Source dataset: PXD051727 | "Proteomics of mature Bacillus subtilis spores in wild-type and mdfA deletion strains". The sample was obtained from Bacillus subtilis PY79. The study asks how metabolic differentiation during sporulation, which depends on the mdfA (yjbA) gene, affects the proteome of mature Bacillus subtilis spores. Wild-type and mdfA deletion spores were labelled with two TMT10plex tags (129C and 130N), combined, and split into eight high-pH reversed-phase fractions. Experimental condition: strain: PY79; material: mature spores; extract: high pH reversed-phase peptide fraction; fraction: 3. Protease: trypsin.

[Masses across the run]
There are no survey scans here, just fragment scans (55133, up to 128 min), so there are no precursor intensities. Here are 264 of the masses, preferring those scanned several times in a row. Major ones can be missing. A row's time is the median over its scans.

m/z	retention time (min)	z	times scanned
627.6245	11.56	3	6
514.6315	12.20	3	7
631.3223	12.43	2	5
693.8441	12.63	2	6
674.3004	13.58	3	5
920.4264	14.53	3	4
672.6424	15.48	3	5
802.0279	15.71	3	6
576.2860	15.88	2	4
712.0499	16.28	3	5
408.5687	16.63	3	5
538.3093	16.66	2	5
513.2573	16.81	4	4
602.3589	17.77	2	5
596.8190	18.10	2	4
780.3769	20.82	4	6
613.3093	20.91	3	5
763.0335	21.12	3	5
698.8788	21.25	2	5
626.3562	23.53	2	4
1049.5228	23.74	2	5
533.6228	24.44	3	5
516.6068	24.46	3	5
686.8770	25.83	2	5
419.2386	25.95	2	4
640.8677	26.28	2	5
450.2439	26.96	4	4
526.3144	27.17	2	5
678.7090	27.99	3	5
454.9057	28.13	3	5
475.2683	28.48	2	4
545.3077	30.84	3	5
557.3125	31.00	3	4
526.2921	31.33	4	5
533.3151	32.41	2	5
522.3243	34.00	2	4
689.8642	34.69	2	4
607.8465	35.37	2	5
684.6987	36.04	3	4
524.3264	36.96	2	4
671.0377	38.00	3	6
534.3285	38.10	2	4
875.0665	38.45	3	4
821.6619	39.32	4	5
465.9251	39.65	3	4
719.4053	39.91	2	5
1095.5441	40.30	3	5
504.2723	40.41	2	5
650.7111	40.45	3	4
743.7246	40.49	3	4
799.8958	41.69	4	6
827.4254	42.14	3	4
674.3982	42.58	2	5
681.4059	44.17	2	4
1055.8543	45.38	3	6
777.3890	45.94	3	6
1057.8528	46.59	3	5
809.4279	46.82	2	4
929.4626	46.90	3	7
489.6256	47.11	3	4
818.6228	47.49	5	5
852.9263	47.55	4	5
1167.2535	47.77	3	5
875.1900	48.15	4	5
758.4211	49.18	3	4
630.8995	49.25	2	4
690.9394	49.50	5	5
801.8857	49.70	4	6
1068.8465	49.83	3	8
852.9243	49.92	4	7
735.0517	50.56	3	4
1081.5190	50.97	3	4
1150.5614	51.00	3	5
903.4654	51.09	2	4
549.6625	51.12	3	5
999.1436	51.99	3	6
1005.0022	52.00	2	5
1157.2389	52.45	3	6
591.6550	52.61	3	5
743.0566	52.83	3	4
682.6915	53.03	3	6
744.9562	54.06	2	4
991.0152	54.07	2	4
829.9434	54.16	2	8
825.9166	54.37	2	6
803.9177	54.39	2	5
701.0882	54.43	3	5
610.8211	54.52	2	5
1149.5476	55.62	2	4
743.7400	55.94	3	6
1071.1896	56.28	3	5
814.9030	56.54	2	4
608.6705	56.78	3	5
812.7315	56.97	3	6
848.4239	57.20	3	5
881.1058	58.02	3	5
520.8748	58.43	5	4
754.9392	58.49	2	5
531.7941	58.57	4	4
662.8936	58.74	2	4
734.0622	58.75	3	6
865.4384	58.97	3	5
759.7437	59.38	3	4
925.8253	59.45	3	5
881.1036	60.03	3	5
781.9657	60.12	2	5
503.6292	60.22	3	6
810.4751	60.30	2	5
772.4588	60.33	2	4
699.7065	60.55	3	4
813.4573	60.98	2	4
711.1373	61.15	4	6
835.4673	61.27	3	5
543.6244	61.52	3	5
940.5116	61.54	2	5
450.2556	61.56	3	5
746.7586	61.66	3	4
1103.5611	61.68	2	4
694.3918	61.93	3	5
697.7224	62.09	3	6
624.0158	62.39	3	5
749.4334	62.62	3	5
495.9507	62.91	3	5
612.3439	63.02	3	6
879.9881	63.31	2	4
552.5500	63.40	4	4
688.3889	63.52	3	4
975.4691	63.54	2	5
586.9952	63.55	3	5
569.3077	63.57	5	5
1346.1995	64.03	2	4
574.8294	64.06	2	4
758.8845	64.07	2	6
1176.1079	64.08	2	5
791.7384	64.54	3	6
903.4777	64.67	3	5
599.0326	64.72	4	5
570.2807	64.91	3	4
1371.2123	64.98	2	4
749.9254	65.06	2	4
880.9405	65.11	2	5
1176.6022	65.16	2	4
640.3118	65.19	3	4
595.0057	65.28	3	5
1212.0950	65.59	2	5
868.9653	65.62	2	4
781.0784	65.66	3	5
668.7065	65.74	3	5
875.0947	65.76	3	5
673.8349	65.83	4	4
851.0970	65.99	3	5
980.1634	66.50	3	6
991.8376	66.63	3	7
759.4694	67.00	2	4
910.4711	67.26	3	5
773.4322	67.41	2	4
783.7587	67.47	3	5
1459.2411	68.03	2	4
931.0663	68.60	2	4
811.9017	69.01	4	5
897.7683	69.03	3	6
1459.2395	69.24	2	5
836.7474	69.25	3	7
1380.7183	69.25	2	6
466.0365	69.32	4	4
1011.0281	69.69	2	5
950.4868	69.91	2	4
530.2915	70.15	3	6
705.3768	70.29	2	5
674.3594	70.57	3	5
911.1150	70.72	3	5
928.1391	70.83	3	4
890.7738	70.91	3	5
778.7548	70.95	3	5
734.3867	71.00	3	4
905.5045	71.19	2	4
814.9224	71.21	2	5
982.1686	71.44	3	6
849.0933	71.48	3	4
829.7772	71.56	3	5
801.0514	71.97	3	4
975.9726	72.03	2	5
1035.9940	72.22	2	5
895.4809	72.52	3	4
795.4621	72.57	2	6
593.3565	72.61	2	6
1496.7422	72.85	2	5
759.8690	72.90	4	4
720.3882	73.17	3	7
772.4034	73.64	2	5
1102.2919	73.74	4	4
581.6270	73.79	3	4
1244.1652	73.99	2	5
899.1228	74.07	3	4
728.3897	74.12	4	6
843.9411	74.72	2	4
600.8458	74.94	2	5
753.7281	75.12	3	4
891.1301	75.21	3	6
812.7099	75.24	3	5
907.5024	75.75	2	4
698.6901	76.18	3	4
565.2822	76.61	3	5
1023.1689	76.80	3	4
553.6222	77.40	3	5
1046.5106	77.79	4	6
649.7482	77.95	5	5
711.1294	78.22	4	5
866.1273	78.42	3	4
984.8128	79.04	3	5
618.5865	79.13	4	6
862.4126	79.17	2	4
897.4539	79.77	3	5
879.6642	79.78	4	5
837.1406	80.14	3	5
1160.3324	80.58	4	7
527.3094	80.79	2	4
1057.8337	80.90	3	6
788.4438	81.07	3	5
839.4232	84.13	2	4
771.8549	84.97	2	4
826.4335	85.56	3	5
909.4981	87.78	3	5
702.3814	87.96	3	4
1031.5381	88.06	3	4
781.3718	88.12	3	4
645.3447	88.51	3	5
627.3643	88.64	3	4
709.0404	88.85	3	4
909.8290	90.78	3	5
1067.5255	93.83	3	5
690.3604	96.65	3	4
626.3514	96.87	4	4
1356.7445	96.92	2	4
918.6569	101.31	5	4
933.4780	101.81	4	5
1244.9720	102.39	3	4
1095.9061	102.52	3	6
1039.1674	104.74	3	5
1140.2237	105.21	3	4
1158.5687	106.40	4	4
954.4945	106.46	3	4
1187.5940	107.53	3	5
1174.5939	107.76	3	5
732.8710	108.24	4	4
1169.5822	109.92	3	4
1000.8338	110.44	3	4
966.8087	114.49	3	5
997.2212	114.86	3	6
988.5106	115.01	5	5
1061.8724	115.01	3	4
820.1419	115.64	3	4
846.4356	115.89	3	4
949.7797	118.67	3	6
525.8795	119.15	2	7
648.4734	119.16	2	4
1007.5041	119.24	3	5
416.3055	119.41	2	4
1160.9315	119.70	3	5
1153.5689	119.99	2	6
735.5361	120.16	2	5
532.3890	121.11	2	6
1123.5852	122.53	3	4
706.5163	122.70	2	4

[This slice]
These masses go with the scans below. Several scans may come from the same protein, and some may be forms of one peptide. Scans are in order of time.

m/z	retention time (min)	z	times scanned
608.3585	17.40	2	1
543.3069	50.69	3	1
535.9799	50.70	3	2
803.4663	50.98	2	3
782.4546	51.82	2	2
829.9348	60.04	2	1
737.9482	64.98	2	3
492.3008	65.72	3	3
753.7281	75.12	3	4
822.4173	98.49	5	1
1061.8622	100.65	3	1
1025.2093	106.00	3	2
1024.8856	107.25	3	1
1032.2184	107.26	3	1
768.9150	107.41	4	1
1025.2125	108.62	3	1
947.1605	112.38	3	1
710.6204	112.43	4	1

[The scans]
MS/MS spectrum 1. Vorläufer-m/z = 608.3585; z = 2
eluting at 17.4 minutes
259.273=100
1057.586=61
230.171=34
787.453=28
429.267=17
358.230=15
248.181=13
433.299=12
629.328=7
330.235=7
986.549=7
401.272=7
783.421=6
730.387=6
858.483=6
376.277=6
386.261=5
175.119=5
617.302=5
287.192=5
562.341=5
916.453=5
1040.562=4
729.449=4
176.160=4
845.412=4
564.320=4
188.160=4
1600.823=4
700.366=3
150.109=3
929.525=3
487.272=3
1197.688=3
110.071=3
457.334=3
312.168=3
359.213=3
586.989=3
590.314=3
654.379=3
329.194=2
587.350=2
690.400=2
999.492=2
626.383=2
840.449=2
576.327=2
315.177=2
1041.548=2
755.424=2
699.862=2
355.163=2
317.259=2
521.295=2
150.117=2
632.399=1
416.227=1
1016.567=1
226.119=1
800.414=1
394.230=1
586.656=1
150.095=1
Explained peaks:
m/z 230.17: tag ion
m/z 287.19: b1
m/z 330.24: a2
m/z 355.16: int(PQE)
m/z 358.23: b2
m/z 376.28: y1
m/z 394.23: y5++
m/z 401.27: a3
m/z 429.27: b3
m/z 433.30: y2
m/z 562.34: y3
m/z 626.38: a5
m/z 654.38: b5
m/z 690.40: y4
m/z 755.42: a6
m/z 783.42: b6
m/z 787.45: y5
m/z 840.45: b7
m/z 858.48: y6
m/z 929.53: y7
Sequence: (tmt)-GAAPQEGK(tmt) (almost certain)

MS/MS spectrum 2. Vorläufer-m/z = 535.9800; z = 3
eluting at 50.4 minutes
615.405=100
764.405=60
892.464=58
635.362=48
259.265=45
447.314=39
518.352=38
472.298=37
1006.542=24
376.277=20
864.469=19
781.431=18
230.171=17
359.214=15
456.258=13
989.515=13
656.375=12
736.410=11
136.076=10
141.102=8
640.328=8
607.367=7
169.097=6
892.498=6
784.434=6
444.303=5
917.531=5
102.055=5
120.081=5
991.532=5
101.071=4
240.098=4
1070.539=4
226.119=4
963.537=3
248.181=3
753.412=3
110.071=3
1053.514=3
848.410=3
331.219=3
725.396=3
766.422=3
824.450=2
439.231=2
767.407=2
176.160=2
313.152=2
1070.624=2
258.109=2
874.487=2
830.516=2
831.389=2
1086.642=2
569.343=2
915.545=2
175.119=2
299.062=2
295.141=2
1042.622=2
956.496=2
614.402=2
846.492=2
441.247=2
Explained peaks:
m/z 101.07: immonium Q
m/z 102.06: immonium E
m/z 136.08: immonium Y
m/z 141.10: int(PA-CO)
m/z 169.10: int(PA)
m/z 230.17: tag ion
m/z 240.10: int(EQ-H2O)
m/z 258.11: int(EQ)
m/z 331.22: a1
m/z 359.21: b1
m/z 376.28: y1
m/z 444.30: a2
m/z 447.31: y2
m/z 472.30: b2
m/z 518.35: y3
m/z 607.37: a3
m/z 615.41: y4
m/z 635.36: b3
m/z 736.41: a4
m/z 764.41: b4
m/z 864.47: a5
m/z 892.46: b5
m/z 963.54: a6
m/z 991.53: b6
Sequence: (tmt)-ELYEQVPAAK(tmt) (almost certain)

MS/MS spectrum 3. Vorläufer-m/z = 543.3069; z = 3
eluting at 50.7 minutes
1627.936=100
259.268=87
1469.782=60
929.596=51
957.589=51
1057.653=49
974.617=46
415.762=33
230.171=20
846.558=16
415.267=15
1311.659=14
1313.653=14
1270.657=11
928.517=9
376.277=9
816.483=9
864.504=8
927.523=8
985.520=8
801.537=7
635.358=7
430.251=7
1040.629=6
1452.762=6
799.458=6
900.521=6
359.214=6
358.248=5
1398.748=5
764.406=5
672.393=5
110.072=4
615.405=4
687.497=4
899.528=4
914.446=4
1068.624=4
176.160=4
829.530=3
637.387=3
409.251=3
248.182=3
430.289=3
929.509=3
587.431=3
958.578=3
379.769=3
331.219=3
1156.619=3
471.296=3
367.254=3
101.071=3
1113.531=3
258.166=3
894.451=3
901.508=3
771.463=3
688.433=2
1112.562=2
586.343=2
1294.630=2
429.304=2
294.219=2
Explained peaks: no assignments
Sequence: no confident match

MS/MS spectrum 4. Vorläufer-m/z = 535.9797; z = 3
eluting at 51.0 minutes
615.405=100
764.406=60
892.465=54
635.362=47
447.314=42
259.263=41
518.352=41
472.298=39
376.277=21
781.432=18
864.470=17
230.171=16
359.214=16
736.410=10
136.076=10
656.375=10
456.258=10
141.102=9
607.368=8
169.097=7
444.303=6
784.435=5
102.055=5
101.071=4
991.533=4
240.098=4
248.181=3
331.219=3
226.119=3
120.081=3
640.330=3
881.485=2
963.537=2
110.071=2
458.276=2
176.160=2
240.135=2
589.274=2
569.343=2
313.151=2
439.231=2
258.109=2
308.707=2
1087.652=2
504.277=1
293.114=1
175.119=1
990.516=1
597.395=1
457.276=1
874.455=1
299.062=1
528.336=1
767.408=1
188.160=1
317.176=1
Same precursor as scan 2. Shared peaks include scan 2's b3, b4, b5, b6, y1, y2, y3 and y4.
Explained peaks:
m/z 101.07: immonium Q
m/z 102.06: immonium E
m/z 136.08: immonium Y
m/z 141.10: int(PA-CO)
m/z 169.10: int(PA)
m/z 230.17: tag ion
m/z 240.10: int(EQ-H2O)
m/z 240.14: int(PAA)
m/z 258.11: int(EQ)
m/z 293.11: int(YE)
m/z 331.22: a1
m/z 359.21: b1
m/z 376.28: y1
m/z 444.30: a2
m/z 447.31: y2
m/z 472.30: b2
m/z 518.35: y3
m/z 597.40: y4-H2O
m/z 607.37: a3
m/z 615.41: y4
m/z 635.36: b3
m/z 736.41: a4
m/z 764.41: b4
m/z 864.47: a5
m/z 874.46: b5-H2O
m/z 892.47: b5
m/z 963.54: a6
m/z 991.53: b6
Sequence: (tmt)-ELYEQVPAAK(tmt) (almost certain)

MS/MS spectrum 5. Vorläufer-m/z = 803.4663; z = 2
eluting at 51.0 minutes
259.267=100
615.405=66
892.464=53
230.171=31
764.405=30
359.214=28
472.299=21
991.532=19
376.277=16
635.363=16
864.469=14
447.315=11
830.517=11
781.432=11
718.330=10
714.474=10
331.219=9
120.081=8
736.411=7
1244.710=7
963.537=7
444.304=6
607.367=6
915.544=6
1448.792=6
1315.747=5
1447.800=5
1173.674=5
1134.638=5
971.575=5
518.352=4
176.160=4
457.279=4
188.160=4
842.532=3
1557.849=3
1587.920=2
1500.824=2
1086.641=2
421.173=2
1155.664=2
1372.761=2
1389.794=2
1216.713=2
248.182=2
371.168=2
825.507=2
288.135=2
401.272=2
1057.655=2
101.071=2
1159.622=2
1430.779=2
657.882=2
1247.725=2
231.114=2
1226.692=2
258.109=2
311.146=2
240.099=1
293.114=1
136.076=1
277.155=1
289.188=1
Same neutral mass as scan 2, at another charge. Shared peaks include scan 2's b3, b4, b5, b6, y1, y2, y3 and y4.
Explained peaks:
m/z 101.07: immonium Q
m/z 136.08: immonium Y
m/z 230.17: tag ion
m/z 240.10: int(EQ-H2O)
m/z 258.11: int(EQ)
m/z 277.16: int(LY)
m/z 293.11: int(YE)
m/z 331.22: a1
m/z 359.21: b1
m/z 376.28: y1
m/z 421.17: int(YEQ)
m/z 444.30: a2
m/z 447.32: y2
m/z 472.30: b2
m/z 518.35: y3
m/z 607.37: a3
m/z 615.41: y4
m/z 635.36: b3
m/z 714.47: y5
m/z 736.41: a4
m/z 764.41: b4
m/z 825.51: y6-NH3
m/z 842.53: y6
m/z 864.47: a5
m/z 892.46: b5
m/z 963.54: a6
m/z 971.58: y7
m/z 991.53: b6
m/z 1134.64: y8
m/z 1159.62: b8
m/z 1247.73: y9
Sequence: (tmt)-ELYEQVPAAK(tmt) (almost certain)

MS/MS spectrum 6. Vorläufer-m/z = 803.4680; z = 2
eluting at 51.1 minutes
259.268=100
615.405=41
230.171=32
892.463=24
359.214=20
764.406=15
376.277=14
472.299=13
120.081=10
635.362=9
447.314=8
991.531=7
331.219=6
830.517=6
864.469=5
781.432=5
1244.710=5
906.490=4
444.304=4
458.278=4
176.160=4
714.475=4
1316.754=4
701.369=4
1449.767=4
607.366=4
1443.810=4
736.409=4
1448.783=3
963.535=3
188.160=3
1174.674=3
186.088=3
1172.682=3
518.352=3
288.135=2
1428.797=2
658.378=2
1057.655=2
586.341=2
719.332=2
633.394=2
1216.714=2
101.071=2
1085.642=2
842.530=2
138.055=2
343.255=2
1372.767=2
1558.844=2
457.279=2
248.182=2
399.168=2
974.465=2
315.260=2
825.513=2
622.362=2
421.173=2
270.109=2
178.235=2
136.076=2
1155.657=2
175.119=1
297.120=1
The same neutral mass as scan 2, at another charge. Shared peaks include that scan's b3, b4, b5, b6, y1, y2, y3 and y4.
Explained peaks:
m/z 101.07: immonium Q
m/z 136.08: immonium Y
m/z 230.17: tag ion
m/z 331.22: a1
m/z 359.21: b1
m/z 376.28: y1
m/z 421.17: int(YEQ)
m/z 444.30: a2
m/z 447.31: y2
m/z 472.30: b2
m/z 518.35: y3
m/z 607.37: a3
m/z 615.41: y4
m/z 635.36: b3
m/z 714.48: y5
m/z 736.41: a4
m/z 764.41: b4
m/z 825.51: y6-NH3
m/z 842.53: y6
m/z 864.47: a5
m/z 892.46: b5
m/z 963.54: a6
m/z 991.53: b6
Sequence: (tmt)-ELYEQVPAAK(tmt) (almost certain)

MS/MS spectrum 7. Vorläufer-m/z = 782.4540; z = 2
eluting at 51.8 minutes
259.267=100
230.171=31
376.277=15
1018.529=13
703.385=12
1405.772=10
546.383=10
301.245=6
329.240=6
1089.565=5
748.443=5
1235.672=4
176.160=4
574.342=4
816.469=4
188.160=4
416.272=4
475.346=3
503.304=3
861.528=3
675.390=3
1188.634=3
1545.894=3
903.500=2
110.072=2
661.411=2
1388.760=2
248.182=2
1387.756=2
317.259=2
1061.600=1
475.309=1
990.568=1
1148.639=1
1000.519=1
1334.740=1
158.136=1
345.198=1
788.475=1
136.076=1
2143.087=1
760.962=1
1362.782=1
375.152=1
Explained peaks:
m/z 230.17: tag ion
m/z 301.25: a1
m/z 329.24: b1
m/z 375.15: int(SSAE)
m/z 376.28: y1
m/z 416.27: b2
m/z 475.31: a3
m/z 475.35: y2
m/z 503.30: b3
m/z 546.38: y3
m/z 574.34: b4
m/z 661.41: y4
m/z 675.39: a5
m/z 703.39: b5
m/z 748.44: y5
m/z 788.48: a6
m/z 816.47: b6
m/z 861.53: y6
m/z 903.50: b7
m/z 990.57: y7
m/z 1000.52: b8-H2O
m/z 1018.53: b8
m/z 1061.60: y8
m/z 1089.57: b9
m/z 1148.64: y9
m/z 1188.63: b10
m/z 1235.67: y10
Sequence: (tmt)-VSSAELSDAVK(tmt) (almost certain)

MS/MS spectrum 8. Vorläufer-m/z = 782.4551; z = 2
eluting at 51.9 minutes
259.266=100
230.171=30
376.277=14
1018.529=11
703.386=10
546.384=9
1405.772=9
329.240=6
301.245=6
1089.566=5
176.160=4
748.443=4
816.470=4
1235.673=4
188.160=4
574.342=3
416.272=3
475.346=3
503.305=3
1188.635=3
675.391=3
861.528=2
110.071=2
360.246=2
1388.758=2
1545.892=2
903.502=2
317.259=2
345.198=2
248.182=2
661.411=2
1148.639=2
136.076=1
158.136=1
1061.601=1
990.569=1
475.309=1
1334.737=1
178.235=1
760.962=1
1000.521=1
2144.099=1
The same precursor as scan 7 and at about the same time. Recurring here: scan 7's y3, y4, y5, y6, y7, y8, y9 and y10.
Explained peaks:
m/z 230.17: tag ion
m/z 301.25: a1
m/z 329.24: b1
m/z 376.28: y1
m/z 416.27: b2
m/z 475.31: a3
m/z 475.35: y2
m/z 503.31: b3
m/z 546.38: y3
m/z 574.34: b4
m/z 661.41: y4
m/z 675.39: a5
m/z 703.39: b5
m/z 748.44: y5
m/z 816.47: b6
m/z 861.53: y6
m/z 903.50: b7
m/z 990.57: y7
m/z 1000.52: b8-H2O
m/z 1018.53: b8
m/z 1061.60: y8
m/z 1089.57: b9
m/z 1148.64: y9
m/z 1188.64: b10
m/z 1235.67: y10
Sequence: (tmt)-VSSAELSDAVK(tmt) (almost certain)

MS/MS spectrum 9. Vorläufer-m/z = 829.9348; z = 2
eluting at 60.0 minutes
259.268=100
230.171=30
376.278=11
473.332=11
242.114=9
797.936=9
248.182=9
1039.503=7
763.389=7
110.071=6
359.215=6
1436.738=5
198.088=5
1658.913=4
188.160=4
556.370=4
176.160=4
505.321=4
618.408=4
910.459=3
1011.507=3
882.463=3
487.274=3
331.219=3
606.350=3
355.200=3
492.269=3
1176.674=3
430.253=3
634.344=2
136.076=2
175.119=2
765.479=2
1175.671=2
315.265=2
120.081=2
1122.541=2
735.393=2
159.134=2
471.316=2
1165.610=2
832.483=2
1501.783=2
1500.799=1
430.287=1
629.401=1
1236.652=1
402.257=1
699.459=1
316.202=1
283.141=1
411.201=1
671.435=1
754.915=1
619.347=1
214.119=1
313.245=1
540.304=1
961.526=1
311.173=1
Explained peaks:
m/z 120.08: immonium F
m/z 230.17: tag ion
m/z 331.22: a1
m/z 359.22: b1
m/z 376.28: y1
m/z 402.26: a2
m/z 430.25: b2
m/z 473.33: y2
m/z 487.27: b3
m/z 556.37: y3-CH4SO
m/z 606.35: a4
m/z 634.34: b4
m/z 735.39: a5
m/z 763.39: b5
m/z 797.94: precursor-CH4SO++
m/z 832.48: y5-CH4SO
m/z 882.46: a6
m/z 910.46: b6
m/z 961.53: y6-CH4SO
m/z 1011.51: a7
m/z 1039.50: b7
m/z 1122.54: b8-CH4SO
m/z 1165.61: y8-CH4SO
m/z 1236.65: y9-CH4SO
Sequence: (tmt)-EAGFEFEM(ox)PK(tmt) (highly likely)

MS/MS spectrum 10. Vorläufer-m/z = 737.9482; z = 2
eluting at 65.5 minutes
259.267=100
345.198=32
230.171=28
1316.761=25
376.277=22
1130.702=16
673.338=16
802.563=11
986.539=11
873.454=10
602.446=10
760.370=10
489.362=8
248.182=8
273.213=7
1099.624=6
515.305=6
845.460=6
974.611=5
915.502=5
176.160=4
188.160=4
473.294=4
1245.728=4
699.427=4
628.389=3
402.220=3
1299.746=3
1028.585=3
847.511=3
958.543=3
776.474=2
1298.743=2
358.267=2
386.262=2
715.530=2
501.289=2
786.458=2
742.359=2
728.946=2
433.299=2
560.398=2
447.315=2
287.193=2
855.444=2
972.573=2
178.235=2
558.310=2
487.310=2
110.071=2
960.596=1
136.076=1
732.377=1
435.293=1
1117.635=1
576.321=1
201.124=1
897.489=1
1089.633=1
Explained peaks:
m/z 230.17: tag ion
m/z 287.19: b1
m/z 358.27: a2
m/z 376.28: y1
m/z 386.26: b2
m/z 447.32: y2
m/z 487.31: a3
m/z 515.31: b3
m/z 560.40: y3
m/z 628.39: b4
m/z 699.43: b5
m/z 728.95: precursor-H2O++
m/z 776.47: y5
m/z 786.46: b6
m/z 847.51: y6
m/z 897.49: b7-H2O
m/z 915.50: b7
m/z 960.60: y7
m/z 1028.59: b8
m/z 1089.63: y8
m/z 1099.62: b9
Sequence: (tmt)-GVELASELAK(tmt) (almost certain)

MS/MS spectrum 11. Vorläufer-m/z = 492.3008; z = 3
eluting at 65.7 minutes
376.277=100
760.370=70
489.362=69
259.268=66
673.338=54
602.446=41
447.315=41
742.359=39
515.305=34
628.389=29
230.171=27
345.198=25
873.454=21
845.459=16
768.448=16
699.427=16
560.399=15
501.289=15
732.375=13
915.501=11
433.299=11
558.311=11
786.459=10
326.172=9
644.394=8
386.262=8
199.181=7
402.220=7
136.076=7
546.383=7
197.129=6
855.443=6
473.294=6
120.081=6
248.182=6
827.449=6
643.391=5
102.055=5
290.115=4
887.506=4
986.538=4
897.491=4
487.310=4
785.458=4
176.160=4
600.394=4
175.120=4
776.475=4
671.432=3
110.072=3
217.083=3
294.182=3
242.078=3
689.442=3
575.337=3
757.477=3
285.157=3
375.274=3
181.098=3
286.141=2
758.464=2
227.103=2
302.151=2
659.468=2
The same neutral mass as scan 10, in a different charge state and at about the same time. Recurring here: scan 10's b4, b5, b6, b7, y1, y2, y3 and y5.
Explained peaks:
m/z 102.06: immonium E
m/z 230.17: tag ion
m/z 376.28: y1
m/z 386.26: b2
m/z 447.32: y2
m/z 487.31: a3
m/z 515.31: b3
m/z 560.40: y3
m/z 600.39: a4
m/z 628.39: b4
m/z 671.43: y4-H2O
m/z 689.44: y4
m/z 699.43: b5
m/z 758.46: y5-H2O
m/z 768.45: b6-H2O
m/z 776.48: y5
m/z 786.46: b6
m/z 887.51: a7
m/z 897.49: b7-H2O
m/z 915.50: b7
Sequence: (tmt)-GVELASELAK(tmt) (almost certain)

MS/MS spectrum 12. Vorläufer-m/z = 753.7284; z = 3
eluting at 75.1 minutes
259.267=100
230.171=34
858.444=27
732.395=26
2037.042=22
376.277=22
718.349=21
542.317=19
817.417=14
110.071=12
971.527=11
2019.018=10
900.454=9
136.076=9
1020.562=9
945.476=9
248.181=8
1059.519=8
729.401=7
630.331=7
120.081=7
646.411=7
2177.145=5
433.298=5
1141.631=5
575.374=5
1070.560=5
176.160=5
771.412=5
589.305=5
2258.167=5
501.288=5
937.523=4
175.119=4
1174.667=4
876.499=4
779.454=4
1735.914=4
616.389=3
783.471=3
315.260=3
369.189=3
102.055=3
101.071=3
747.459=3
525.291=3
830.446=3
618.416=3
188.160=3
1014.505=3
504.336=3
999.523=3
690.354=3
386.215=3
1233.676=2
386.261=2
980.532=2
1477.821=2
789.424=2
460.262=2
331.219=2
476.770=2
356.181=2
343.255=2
Explained peaks:
m/z 101.07: immonium Q
m/z 102.06: immonium E
m/z 110.07: immonium H
m/z 120.08: immonium F
m/z 230.17: tag ion
m/z 376.28: y1
m/z 386.26: a2
m/z 504.34: y2
m/z 575.37: y3
m/z 646.41: y4
m/z 771.41: b5
m/z 783.47: y5
m/z 900.45: b6
m/z 971.53: a7
m/z 999.52: b7
m/z 1070.56: b8
Sequence: (tmt)-SPIEDEVAFC(cam)VHAAQK(tmt) (almost certain)
Likely co-fragmented peptide: (tmt)-TEEEVQNVM(ox)AILDRNPR (3+, m/z 753.72): y1 175.12, y3 386.22, b2 460.26, y4 542.32, b3 589.31, b4 718.35, b5 817.42, b6 945.48, b7 1059.52

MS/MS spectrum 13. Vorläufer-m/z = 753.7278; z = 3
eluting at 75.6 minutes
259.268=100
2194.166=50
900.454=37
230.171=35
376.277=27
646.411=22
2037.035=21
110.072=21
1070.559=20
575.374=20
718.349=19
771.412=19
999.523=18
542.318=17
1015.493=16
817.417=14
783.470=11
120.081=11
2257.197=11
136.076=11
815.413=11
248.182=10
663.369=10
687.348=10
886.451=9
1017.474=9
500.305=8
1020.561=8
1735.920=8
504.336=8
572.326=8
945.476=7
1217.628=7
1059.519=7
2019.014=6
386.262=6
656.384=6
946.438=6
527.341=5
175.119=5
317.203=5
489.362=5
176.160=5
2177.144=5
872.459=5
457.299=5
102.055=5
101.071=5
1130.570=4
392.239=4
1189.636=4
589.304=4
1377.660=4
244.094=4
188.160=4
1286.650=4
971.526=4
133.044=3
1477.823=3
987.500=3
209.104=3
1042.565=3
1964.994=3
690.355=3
The same precursor as scan 12. Recurring here: that scan's b6, b7, b8, y1, y2, y3, y4 and y5.
Explained peaks:
m/z 101.07: immonium Q
m/z 102.06: immonium E
m/z 110.07: immonium H
m/z 120.08: immonium F
m/z 133.04: immonium C(cam)
m/z 230.17: tag ion
m/z 317.20: b1
m/z 376.28: y1
m/z 386.26: a2
m/z 392.24: y5++
m/z 504.34: y2
m/z 527.34: b3
m/z 575.37: y3
m/z 646.41: y4
m/z 656.38: b4
m/z 771.41: b5
m/z 783.47: y5
m/z 872.46: a6
m/z 900.45: b6
m/z 971.53: a7
m/z 999.52: b7
m/z 1042.57: y7
m/z 1070.56: b8
m/z 1189.64: y8
m/z 1217.63: b9
m/z 1377.66: b10
Sequence: (tmt)-SPIEDEVAFC(cam)VHAAQK(tmt) (highly likely)

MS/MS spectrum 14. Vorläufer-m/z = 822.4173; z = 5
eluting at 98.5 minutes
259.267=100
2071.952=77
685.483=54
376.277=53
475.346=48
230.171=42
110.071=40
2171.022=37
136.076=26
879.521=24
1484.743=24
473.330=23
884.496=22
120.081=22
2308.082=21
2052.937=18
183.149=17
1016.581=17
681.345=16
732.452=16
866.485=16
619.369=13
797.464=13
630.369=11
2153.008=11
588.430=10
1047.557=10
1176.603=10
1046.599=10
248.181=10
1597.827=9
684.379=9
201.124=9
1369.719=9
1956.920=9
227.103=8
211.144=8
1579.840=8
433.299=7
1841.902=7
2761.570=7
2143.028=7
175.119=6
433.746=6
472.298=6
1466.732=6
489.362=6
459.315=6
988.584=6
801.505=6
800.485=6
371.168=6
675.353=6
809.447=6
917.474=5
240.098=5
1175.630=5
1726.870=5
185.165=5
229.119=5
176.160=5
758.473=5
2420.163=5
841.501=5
Explained peaks:
m/z 110.07: immonium H
m/z 120.08: immonium F
m/z 183.15: int(PI-CO)
m/z 201.12: int(DI-CO)
m/z 211.14: int(PI)
m/z 229.12: int(DI)
m/z 230.17: tag ion
m/z 376.28: y1
m/z 472.30: b2
m/z 475.35: y2
m/z 588.43: y3
m/z 619.37: b3
m/z 685.48: y4
m/z 732.45: b4
m/z 879.52: b5
m/z 988.58: a6
m/z 1016.58: b6
m/z 1369.72: b9
m/z 1466.73: b10-H2O
m/z 1484.74: b10
m/z 1597.83: b11
m/z 1726.87: b12
m/z 1841.90: b13
m/z 1956.92: b14
m/z 2071.95: b15
m/z 2143.03: a16
m/z 2153.01: b16-H2O
m/z 2171.02: b16
m/z 2308.08: b17
Sequence: (tmt)-ELFIFHHTDDIEDDDVHIVEDDTIDITPIVK(tmt) as its M+1 isotope (about even) or (tmt)-ELFIFHHTDDIEDDDVHIVEDDTIDLTPIVK(tmt) as its M+1 isotope (about even)
The sequence fits with Ile and with Leu.

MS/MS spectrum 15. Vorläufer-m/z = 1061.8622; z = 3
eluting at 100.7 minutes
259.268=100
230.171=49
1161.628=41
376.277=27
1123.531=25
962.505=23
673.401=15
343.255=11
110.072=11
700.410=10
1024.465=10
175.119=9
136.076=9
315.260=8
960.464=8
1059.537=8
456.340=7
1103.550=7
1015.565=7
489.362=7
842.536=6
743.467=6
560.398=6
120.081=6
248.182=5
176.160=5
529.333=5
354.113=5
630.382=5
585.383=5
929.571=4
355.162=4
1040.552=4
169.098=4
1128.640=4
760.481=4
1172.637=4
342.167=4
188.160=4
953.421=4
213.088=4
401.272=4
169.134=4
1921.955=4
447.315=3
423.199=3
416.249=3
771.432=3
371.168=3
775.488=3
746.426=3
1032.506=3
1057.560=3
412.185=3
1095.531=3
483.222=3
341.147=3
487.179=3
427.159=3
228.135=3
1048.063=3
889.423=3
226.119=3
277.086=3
Explained peaks:
m/z 120.08: immonium F
m/z 230.17: tag ion
m/z 376.28: y1
m/z 489.36: y2
m/z 560.40: y3
m/z 760.48: y5
m/z 889.42: b6-CH4SO
m/z 953.42: b6
m/z 960.46: b7-CH4SO
m/z 1015.57: y8-CH4SO
m/z 1024.47: b7
m/z 1059.54: b8-CH4SO
m/z 1095.53: a8
m/z 1123.53: b8
Sequence: (tmt)-GEFM(ox)NEAVPAGEGAMAAILGM(ox)DAEALK(tmt) (more likely than not) or (tmt)-GEFM(ox)NEAVPAGEGAM(ox)AAILGMDAEALK(tmt) (less likely)
The site of the modification is ambiguous.

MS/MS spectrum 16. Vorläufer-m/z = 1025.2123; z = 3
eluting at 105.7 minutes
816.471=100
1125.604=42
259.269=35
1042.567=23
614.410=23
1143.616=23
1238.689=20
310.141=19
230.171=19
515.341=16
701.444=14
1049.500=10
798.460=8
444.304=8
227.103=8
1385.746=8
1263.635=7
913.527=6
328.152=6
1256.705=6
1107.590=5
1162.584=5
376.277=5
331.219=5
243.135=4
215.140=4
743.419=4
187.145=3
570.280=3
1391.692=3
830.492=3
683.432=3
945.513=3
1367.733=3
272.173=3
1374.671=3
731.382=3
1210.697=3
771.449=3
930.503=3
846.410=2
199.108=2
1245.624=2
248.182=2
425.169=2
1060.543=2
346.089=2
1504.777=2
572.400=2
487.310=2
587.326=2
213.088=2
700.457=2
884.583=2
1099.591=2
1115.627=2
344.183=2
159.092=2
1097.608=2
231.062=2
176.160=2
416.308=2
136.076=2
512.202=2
Explained peaks:
m/z 187.15: int(TI-CO)
m/z 199.11: int(PE-CO)
m/z 213.09: int(DP)
m/z 215.14: int(TI)
m/z 227.10: int(PE)
m/z 230.17: tag ion
m/z 231.06: int(DN(deam))
m/z 243.14: int(IE)
m/z 310.14: int(PET-H2O)
m/z 328.15: int(PET)
m/z 331.22: b1
m/z 344.18: int(ETI)
m/z 416.31: a2
m/z 444.30: b2
m/z 487.31: int(K(tmt)E)
m/z 515.34: b3
m/z 570.28: int(PETIE)
m/z 572.40: int(TLK(tmt))
m/z 614.41: b4
m/z 683.43: b5-H2O
m/z 700.46: int(QTLK(tmt))
m/z 701.44: b5
m/z 798.46: b6-H2O
m/z 816.47: b6
m/z 913.53: b7
m/z 1042.57: b8
m/z 1049.50: y7
m/z 1115.63: a9
m/z 1125.60: b9-H2O
m/z 1143.62: b9
m/z 1162.58: y8
m/z 1238.69: b10-H2O
m/z 1245.62: y9-H2O
m/z 1256.71: b10
m/z 1263.64: y9
m/z 1367.73: b11-H2O
m/z 1374.67: y10-NH3
m/z 1385.75: b11
m/z 1391.69: y10
m/z 1504.78: y11
Sequence: (tmt)-TIAVSDPETIELAIQTLK(tmt)EENDN(deam)A (about even) or (tmt)-TIAVSDPETIELAIQTLK(tmt)EEN(deam)DNA (about even)
The site of the modification is ambiguous.

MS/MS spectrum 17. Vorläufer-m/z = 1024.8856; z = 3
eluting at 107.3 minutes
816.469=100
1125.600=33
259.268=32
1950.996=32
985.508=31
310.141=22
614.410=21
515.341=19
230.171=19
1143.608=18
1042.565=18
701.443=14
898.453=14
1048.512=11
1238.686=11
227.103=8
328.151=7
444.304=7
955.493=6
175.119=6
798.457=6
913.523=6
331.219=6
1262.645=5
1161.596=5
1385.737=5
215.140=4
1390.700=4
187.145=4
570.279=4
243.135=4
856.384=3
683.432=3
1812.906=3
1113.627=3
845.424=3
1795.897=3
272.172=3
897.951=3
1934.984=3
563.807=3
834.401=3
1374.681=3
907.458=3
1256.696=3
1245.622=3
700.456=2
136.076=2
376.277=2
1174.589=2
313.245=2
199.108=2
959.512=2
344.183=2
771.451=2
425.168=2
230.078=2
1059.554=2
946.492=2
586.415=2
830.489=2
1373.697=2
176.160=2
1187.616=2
Explained peaks:
m/z 187.15: int(TI-CO)
m/z 199.11: int(PE-CO)
m/z 215.14: int(TI)
m/z 227.10: int(PE)
m/z 230.08: int(ND)
m/z 230.17: tag ion
m/z 243.14: int(IE)
m/z 310.14: int(PET-H2O)
m/z 328.15: int(PET)
m/z 331.22: b1
m/z 344.18: int(ETI)
m/z 444.30: b2
m/z 515.34: b3
m/z 570.28: int(PETIE)
m/z 586.42: a4
m/z 614.41: b4
m/z 683.43: b5-H2O
m/z 700.46: int(QTLK(tmt))
m/z 701.44: b5
m/z 798.46: b6-H2O
m/z 816.47: b6
m/z 913.52: b7
m/z 1042.57: b8
m/z 1048.51: y7
m/z 1125.60: b9-H2O
m/z 1143.61: b9
m/z 1161.60: y8
m/z 1238.69: b10-H2O
m/z 1245.62: y9-NH3
m/z 1256.70: b10
m/z 1262.65: y9
m/z 1385.74: b11
m/z 1390.70: y10
Sequence: (tmt)-TIAVSDPETIELAIQTLK(tmt)EENDNA (almost certain)

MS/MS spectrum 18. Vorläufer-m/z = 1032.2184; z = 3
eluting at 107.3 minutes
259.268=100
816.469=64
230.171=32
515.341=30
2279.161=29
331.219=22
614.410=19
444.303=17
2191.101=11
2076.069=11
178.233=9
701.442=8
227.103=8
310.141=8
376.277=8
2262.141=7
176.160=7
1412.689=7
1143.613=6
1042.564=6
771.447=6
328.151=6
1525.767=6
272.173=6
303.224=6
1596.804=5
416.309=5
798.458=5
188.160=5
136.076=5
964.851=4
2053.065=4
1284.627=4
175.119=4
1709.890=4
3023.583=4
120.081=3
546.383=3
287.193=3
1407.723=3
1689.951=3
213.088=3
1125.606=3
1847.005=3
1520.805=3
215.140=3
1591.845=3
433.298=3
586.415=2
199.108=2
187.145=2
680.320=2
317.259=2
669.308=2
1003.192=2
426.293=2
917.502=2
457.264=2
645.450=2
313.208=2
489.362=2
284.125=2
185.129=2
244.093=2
Against scan 17, this peptide measures about 22.00 Da heavier. Recurring here: scan 17's b1, b2, b3, b4, b5, b6, b8 and b9. Shifted by that mass: that scan's y9 to 1284.63, y10 to 1412.69.
Explained peaks:
m/z 185.13: int(IA)
m/z 187.15: int(TI-CO)
m/z 199.11: int(PE-CO)
m/z 213.09: int(DP)
m/z 215.14: int(TI)
m/z 227.10: int(PE)
m/z 230.17: tag ion
m/z 244.09: int(EN)
m/z 303.22: a1
m/z 310.14: int(PET-H2O)
m/z 328.15: int(PET)
m/z 331.22: b1
m/z 416.31: a2
m/z 426.29: b2-H2O
m/z 444.30: b2
m/z 457.26: int(TIEL)
m/z 515.34: b3
m/z 586.42: a4
m/z 614.41: b4
m/z 701.44: b5
m/z 798.46: b6-H2O
m/z 816.47: b6
m/z 1042.56: b8
m/z 1125.61: b9-H2O
m/z 1143.61: b9
m/z 1284.63: y9
m/z 1412.69: y10
m/z 1525.77: y11
m/z 1596.80: y12
m/z 1709.89: y13
m/z 2053.07: y16
m/z 2262.14: y18-NH3
m/z 2279.16: y18
Sequence: (tmt)-TIAVSDPETIELAIQTLK(tmt)EENDNA and a sodium ion in place of a proton (+21.982 Da), position not fixed by the fragments (highly likely)

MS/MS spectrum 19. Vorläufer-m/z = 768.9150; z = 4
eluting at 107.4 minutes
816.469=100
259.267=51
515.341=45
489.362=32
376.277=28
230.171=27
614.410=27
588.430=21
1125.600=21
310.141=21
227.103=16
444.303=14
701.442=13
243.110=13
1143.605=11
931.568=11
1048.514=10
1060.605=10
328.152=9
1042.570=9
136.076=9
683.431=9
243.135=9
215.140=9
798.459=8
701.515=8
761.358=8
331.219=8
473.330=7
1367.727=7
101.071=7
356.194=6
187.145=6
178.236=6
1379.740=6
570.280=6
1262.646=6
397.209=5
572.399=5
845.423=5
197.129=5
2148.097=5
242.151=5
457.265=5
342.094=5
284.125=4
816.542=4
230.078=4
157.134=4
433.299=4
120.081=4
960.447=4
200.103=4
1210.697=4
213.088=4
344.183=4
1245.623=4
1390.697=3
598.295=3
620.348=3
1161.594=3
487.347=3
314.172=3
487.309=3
The same neutral mass as scan 17, at another charge and at about the same time. Shared peaks include scan 17's b5, b6, b8, b9, y7, y8, y9 and y10.
Explained peaks:
m/z 101.07: immonium Q
m/z 187.15: int(TI-CO)
m/z 197.13: int(TI-H2O)
m/z 213.09: int(DP)
m/z 215.14: int(TI)
m/z 227.10: int(PE)
m/z 230.08: int(ND)
m/z 230.17: tag ion
m/z 242.15: int(IQ)
m/z 243.14: int(IE)
m/z 310.14: int(PET-H2O)
m/z 314.17: int(ELA)
m/z 328.15: int(PET)
m/z 331.22: b1
m/z 344.18: int(ETI)
m/z 444.30: b2
m/z 457.27: int(TIEL)
m/z 487.31: int(K(tmt)E)
m/z 487.35: a3
m/z 515.34: b3
m/z 570.28: int(PETIE)
m/z 572.40: int(TLK(tmt))
m/z 614.41: b4
m/z 683.43: b5-H2O
m/z 701.44: b5
m/z 798.46: b6-H2O
m/z 816.47: b6
m/z 1042.57: b8
m/z 1048.51: y7
m/z 1125.60: b9-H2O
m/z 1143.61: b9
m/z 1161.59: y8
m/z 1245.62: y9-NH3
m/z 1262.65: y9
m/z 1367.73: b11-H2O
m/z 1390.70: y10
Sequence: (tmt)-TIAVSDPETIELAIQTLK(tmt)EENDNA (almost certain)

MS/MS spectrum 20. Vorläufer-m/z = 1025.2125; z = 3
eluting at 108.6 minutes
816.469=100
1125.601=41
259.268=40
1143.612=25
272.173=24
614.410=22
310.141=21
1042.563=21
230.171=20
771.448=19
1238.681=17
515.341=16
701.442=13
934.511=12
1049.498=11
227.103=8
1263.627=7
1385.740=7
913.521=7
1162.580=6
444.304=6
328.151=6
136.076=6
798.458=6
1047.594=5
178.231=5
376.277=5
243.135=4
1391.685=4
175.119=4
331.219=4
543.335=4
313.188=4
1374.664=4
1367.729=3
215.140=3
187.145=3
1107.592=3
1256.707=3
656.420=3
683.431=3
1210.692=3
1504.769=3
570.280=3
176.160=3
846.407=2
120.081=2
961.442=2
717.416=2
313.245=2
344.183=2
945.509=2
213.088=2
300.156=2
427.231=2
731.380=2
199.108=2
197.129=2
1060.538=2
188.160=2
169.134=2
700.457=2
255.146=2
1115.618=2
Against scan 17, this peptide measures about 0.98 Da heavier. Shared peaks include scan 17's b4, b5, b6, b7, b8, b9, b10 and b11. Moved by the same mass: scan 17's y7 to 1049.50, y8 to 1162.58, y9 to 1263.63, y10 to 1391.69.
Explained peaks:
m/z 187.15: int(TI-CO)
m/z 197.13: int(TI-H2O)
m/z 199.11: int(PE-CO)
m/z 213.09: int(DP)
m/z 215.14: int(TI)
m/z 227.10: int(PE)
m/z 230.17: tag ion
m/z 243.14: int(IE)
m/z 310.14: int(PET-H2O)
m/z 313.19: int(AIQ)
m/z 328.15: int(PET)
m/z 331.22: b1
m/z 344.18: int(ETI)
m/z 444.30: b2
m/z 515.34: b3
m/z 570.28: int(PETIE)
m/z 614.41: b4
m/z 683.43: b5-H2O
m/z 700.46: int(QTLK(tmt))
m/z 701.44: b5
m/z 798.46: b6-H2O
m/z 816.47: b6
m/z 913.52: b7
m/z 1042.56: b8
m/z 1049.50: y7
m/z 1115.62: a9
m/z 1125.60: b9-H2O
m/z 1143.61: b9
m/z 1162.58: y8
m/z 1238.68: b10-H2O
m/z 1256.71: b10
m/z 1263.63: y9
m/z 1367.73: b11-H2O
m/z 1374.66: y10-NH3
m/z 1385.74: b11
m/z 1391.69: y10
m/z 1504.77: y11
Sequence: (tmt)-TIAVSDPETIELAIQTLK(tmt)EENDN(deam)A (about even) or (tmt)-TIAVSDPETIELAIQTLK(tmt)EEN(deam)DNA (about even)
The site of the modification is ambiguous.

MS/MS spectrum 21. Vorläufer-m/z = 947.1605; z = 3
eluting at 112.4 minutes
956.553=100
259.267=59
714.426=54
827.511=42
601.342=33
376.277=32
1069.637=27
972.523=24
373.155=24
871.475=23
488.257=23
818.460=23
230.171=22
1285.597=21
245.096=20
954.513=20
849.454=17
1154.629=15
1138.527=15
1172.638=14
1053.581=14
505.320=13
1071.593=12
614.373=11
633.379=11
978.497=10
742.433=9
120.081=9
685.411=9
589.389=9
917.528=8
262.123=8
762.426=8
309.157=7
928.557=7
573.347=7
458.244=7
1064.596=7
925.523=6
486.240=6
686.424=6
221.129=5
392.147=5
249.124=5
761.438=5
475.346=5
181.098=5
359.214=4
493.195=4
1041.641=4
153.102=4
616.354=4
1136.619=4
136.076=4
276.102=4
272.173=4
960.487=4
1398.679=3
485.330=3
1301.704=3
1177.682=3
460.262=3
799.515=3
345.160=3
Explained peaks:
m/z 120.08: immonium F
m/z 230.17: tag ion
m/z 245.10: int(PM(ox))
m/z 276.10: int(M(ox)Q)
m/z 359.21: b1
m/z 373.16: int(PM(ox)Q)
m/z 376.28: y1
m/z 460.26: a2
m/z 486.24: int(IPM(ox)Q)
m/z 488.26: b2
m/z 505.32: y2
m/z 573.35: a3
m/z 601.34: b3
m/z 616.35: y3-NH3
m/z 633.38: y3
m/z 714.43: b4
m/z 762.43: y4
m/z 799.52: a5
m/z 827.51: b5
m/z 849.45: y5
m/z 928.56: a6
m/z 956.55: b6
m/z 960.49: y6-H2O
m/z 978.50: y6
m/z 1041.64: a7
m/z 1069.64: b7
m/z 1138.53: y7
m/z 1285.60: y8
m/z 1398.68: y9
Sequence: (tmt)-EEILLEIPM(ox)QIFC(cam)ESEQEK(tmt) (highly likely)
Likely co-fragmented peptide: (tmt)-LAAEAGETVTFEDVLFVGGDNVK(tmt) (3+, m/z 947.17): y2 475.35, b3 485.33, y3 589.39, b4 614.37, b5 685.41, b6 742.43, y5 761.44, y6 818.46, b7 871.48, y7 917.53, b8 972.52, y8 1064.60, b9 1071.59, b10 1172.64, y9 1177.68

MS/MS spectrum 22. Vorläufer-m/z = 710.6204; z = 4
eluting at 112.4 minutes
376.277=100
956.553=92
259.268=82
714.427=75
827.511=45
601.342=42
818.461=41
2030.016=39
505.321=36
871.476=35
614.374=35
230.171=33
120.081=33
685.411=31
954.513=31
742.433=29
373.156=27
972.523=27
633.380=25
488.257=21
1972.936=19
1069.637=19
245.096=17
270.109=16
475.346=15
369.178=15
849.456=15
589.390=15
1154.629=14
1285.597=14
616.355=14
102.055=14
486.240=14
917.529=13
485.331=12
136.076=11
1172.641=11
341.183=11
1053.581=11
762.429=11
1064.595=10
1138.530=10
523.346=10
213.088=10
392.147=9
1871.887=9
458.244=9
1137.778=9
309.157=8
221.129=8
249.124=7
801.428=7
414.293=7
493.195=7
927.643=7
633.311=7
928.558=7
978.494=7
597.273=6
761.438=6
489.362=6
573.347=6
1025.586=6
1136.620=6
Same neutral mass as scan 21, in a different charge state and at about the same time. Shared peaks include that scan's y1, y2, y3, y4, y5, y6, y7 and y8.
Explained peaks:
m/z 102.06: immonium E
m/z 120.08: immonium F
m/z 230.17: tag ion
m/z 245.10: int(PM(ox))
m/z 373.16: int(PM(ox)Q)
m/z 376.28: y1
m/z 486.24: int(IPM(ox)Q)
m/z 488.26: b2
m/z 505.32: y2
m/z 573.35: a3
m/z 601.34: b3
m/z 616.36: y3-NH3
m/z 633.31: int(PM(ox)QIF)
m/z 633.38: y3
m/z 714.43: b4
m/z 762.43: y4
m/z 827.51: b5
m/z 849.46: y5
m/z 928.56: a6
m/z 956.55: b6
m/z 978.49: y6
m/z 1069.64: b7
m/z 1138.53: y7
m/z 1285.60: y8
Sequence: (tmt)-EEILLEIPM(ox)QIFC(cam)ESEQEK(tmt) (almost certain)

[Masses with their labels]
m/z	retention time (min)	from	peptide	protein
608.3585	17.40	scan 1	(tmt)-GAAPQEGK(tmt)	ylbN
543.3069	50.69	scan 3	unlabelled	-
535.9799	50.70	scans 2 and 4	(tmt)-ELYEQVPAAK(tmt)	fabD
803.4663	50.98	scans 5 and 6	(tmt)-ELYEQVPAAK(tmt)	fabD
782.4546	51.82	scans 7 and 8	(tmt)-VSSAELSDAVK(tmt)	rex
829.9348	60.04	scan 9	(tmt)-EAGFEFEM(ox)PK(tmt)	yhdR
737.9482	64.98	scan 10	(tmt)-GVELASELAK(tmt)	fabD
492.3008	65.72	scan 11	(tmt)-GVELASELAK(tmt)	fabD
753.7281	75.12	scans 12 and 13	(tmt)-SPIEDEVAFC(cam)VHAAQK(tmt)	yhdR
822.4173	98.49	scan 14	(tmt)-ELFIFHHTDDIEDDDVHIVEDDTIDITPIVK(tmt) as its M+1 isotope (I or L uncertain)	ylbN
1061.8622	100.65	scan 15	(tmt)-GEFM(ox)NEAVPAGEGAMAAILGM(ox)DAEALK(tmt) (site uncertain)	fabD
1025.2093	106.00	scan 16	(tmt)-TIAVSDPETIELAIQTLK(tmt)EENDN(deam)A (site uncertain)	fabD
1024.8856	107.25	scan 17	(tmt)-TIAVSDPETIELAIQTLK(tmt)EENDNA	fabD
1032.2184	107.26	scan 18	(tmt)-TIAVSDPETIELAIQTLK(tmt)EENDNA, carrying a sodium ion in place of a proton (+21.982 Da) at an undetermined site	fabD
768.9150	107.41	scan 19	(tmt)-TIAVSDPETIELAIQTLK(tmt)EENDNA	fabD
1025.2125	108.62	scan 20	(tmt)-TIAVSDPETIELAIQTLK(tmt)EENDN(deam)A (site uncertain)	fabD
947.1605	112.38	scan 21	(tmt)-EEILLEIPM(ox)QIFC(cam)ESEQEK(tmt)	ylbN
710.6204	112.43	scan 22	(tmt)-EEILLEIPM(ox)QIFC(cam)ESEQEK(tmt)	ylbN

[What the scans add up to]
- Scans 1, 14, 21 and 22: 3 peptides of Uncharacterized protein YlbN (ylbN, O34445). These scans cover residues 84-141 of its 172 residues.
- Scans 2, 4, 5, 6, 10, 11, 15, 16, 17, 18, 19 and 20: 4 peptides of Malonyl CoA-acyl carrier protein transacylase (fabD, P71019). These scans cover residues 21-30, 117-143, 175-184 and 294-317 of its 317 residues.
- Scans 9, 12 and 13: 2 peptides of Putative aspartate aminotransferase YhdR (yhdR, O07587). These scans cover residues 317-326 and 335-350 of its 393 residues.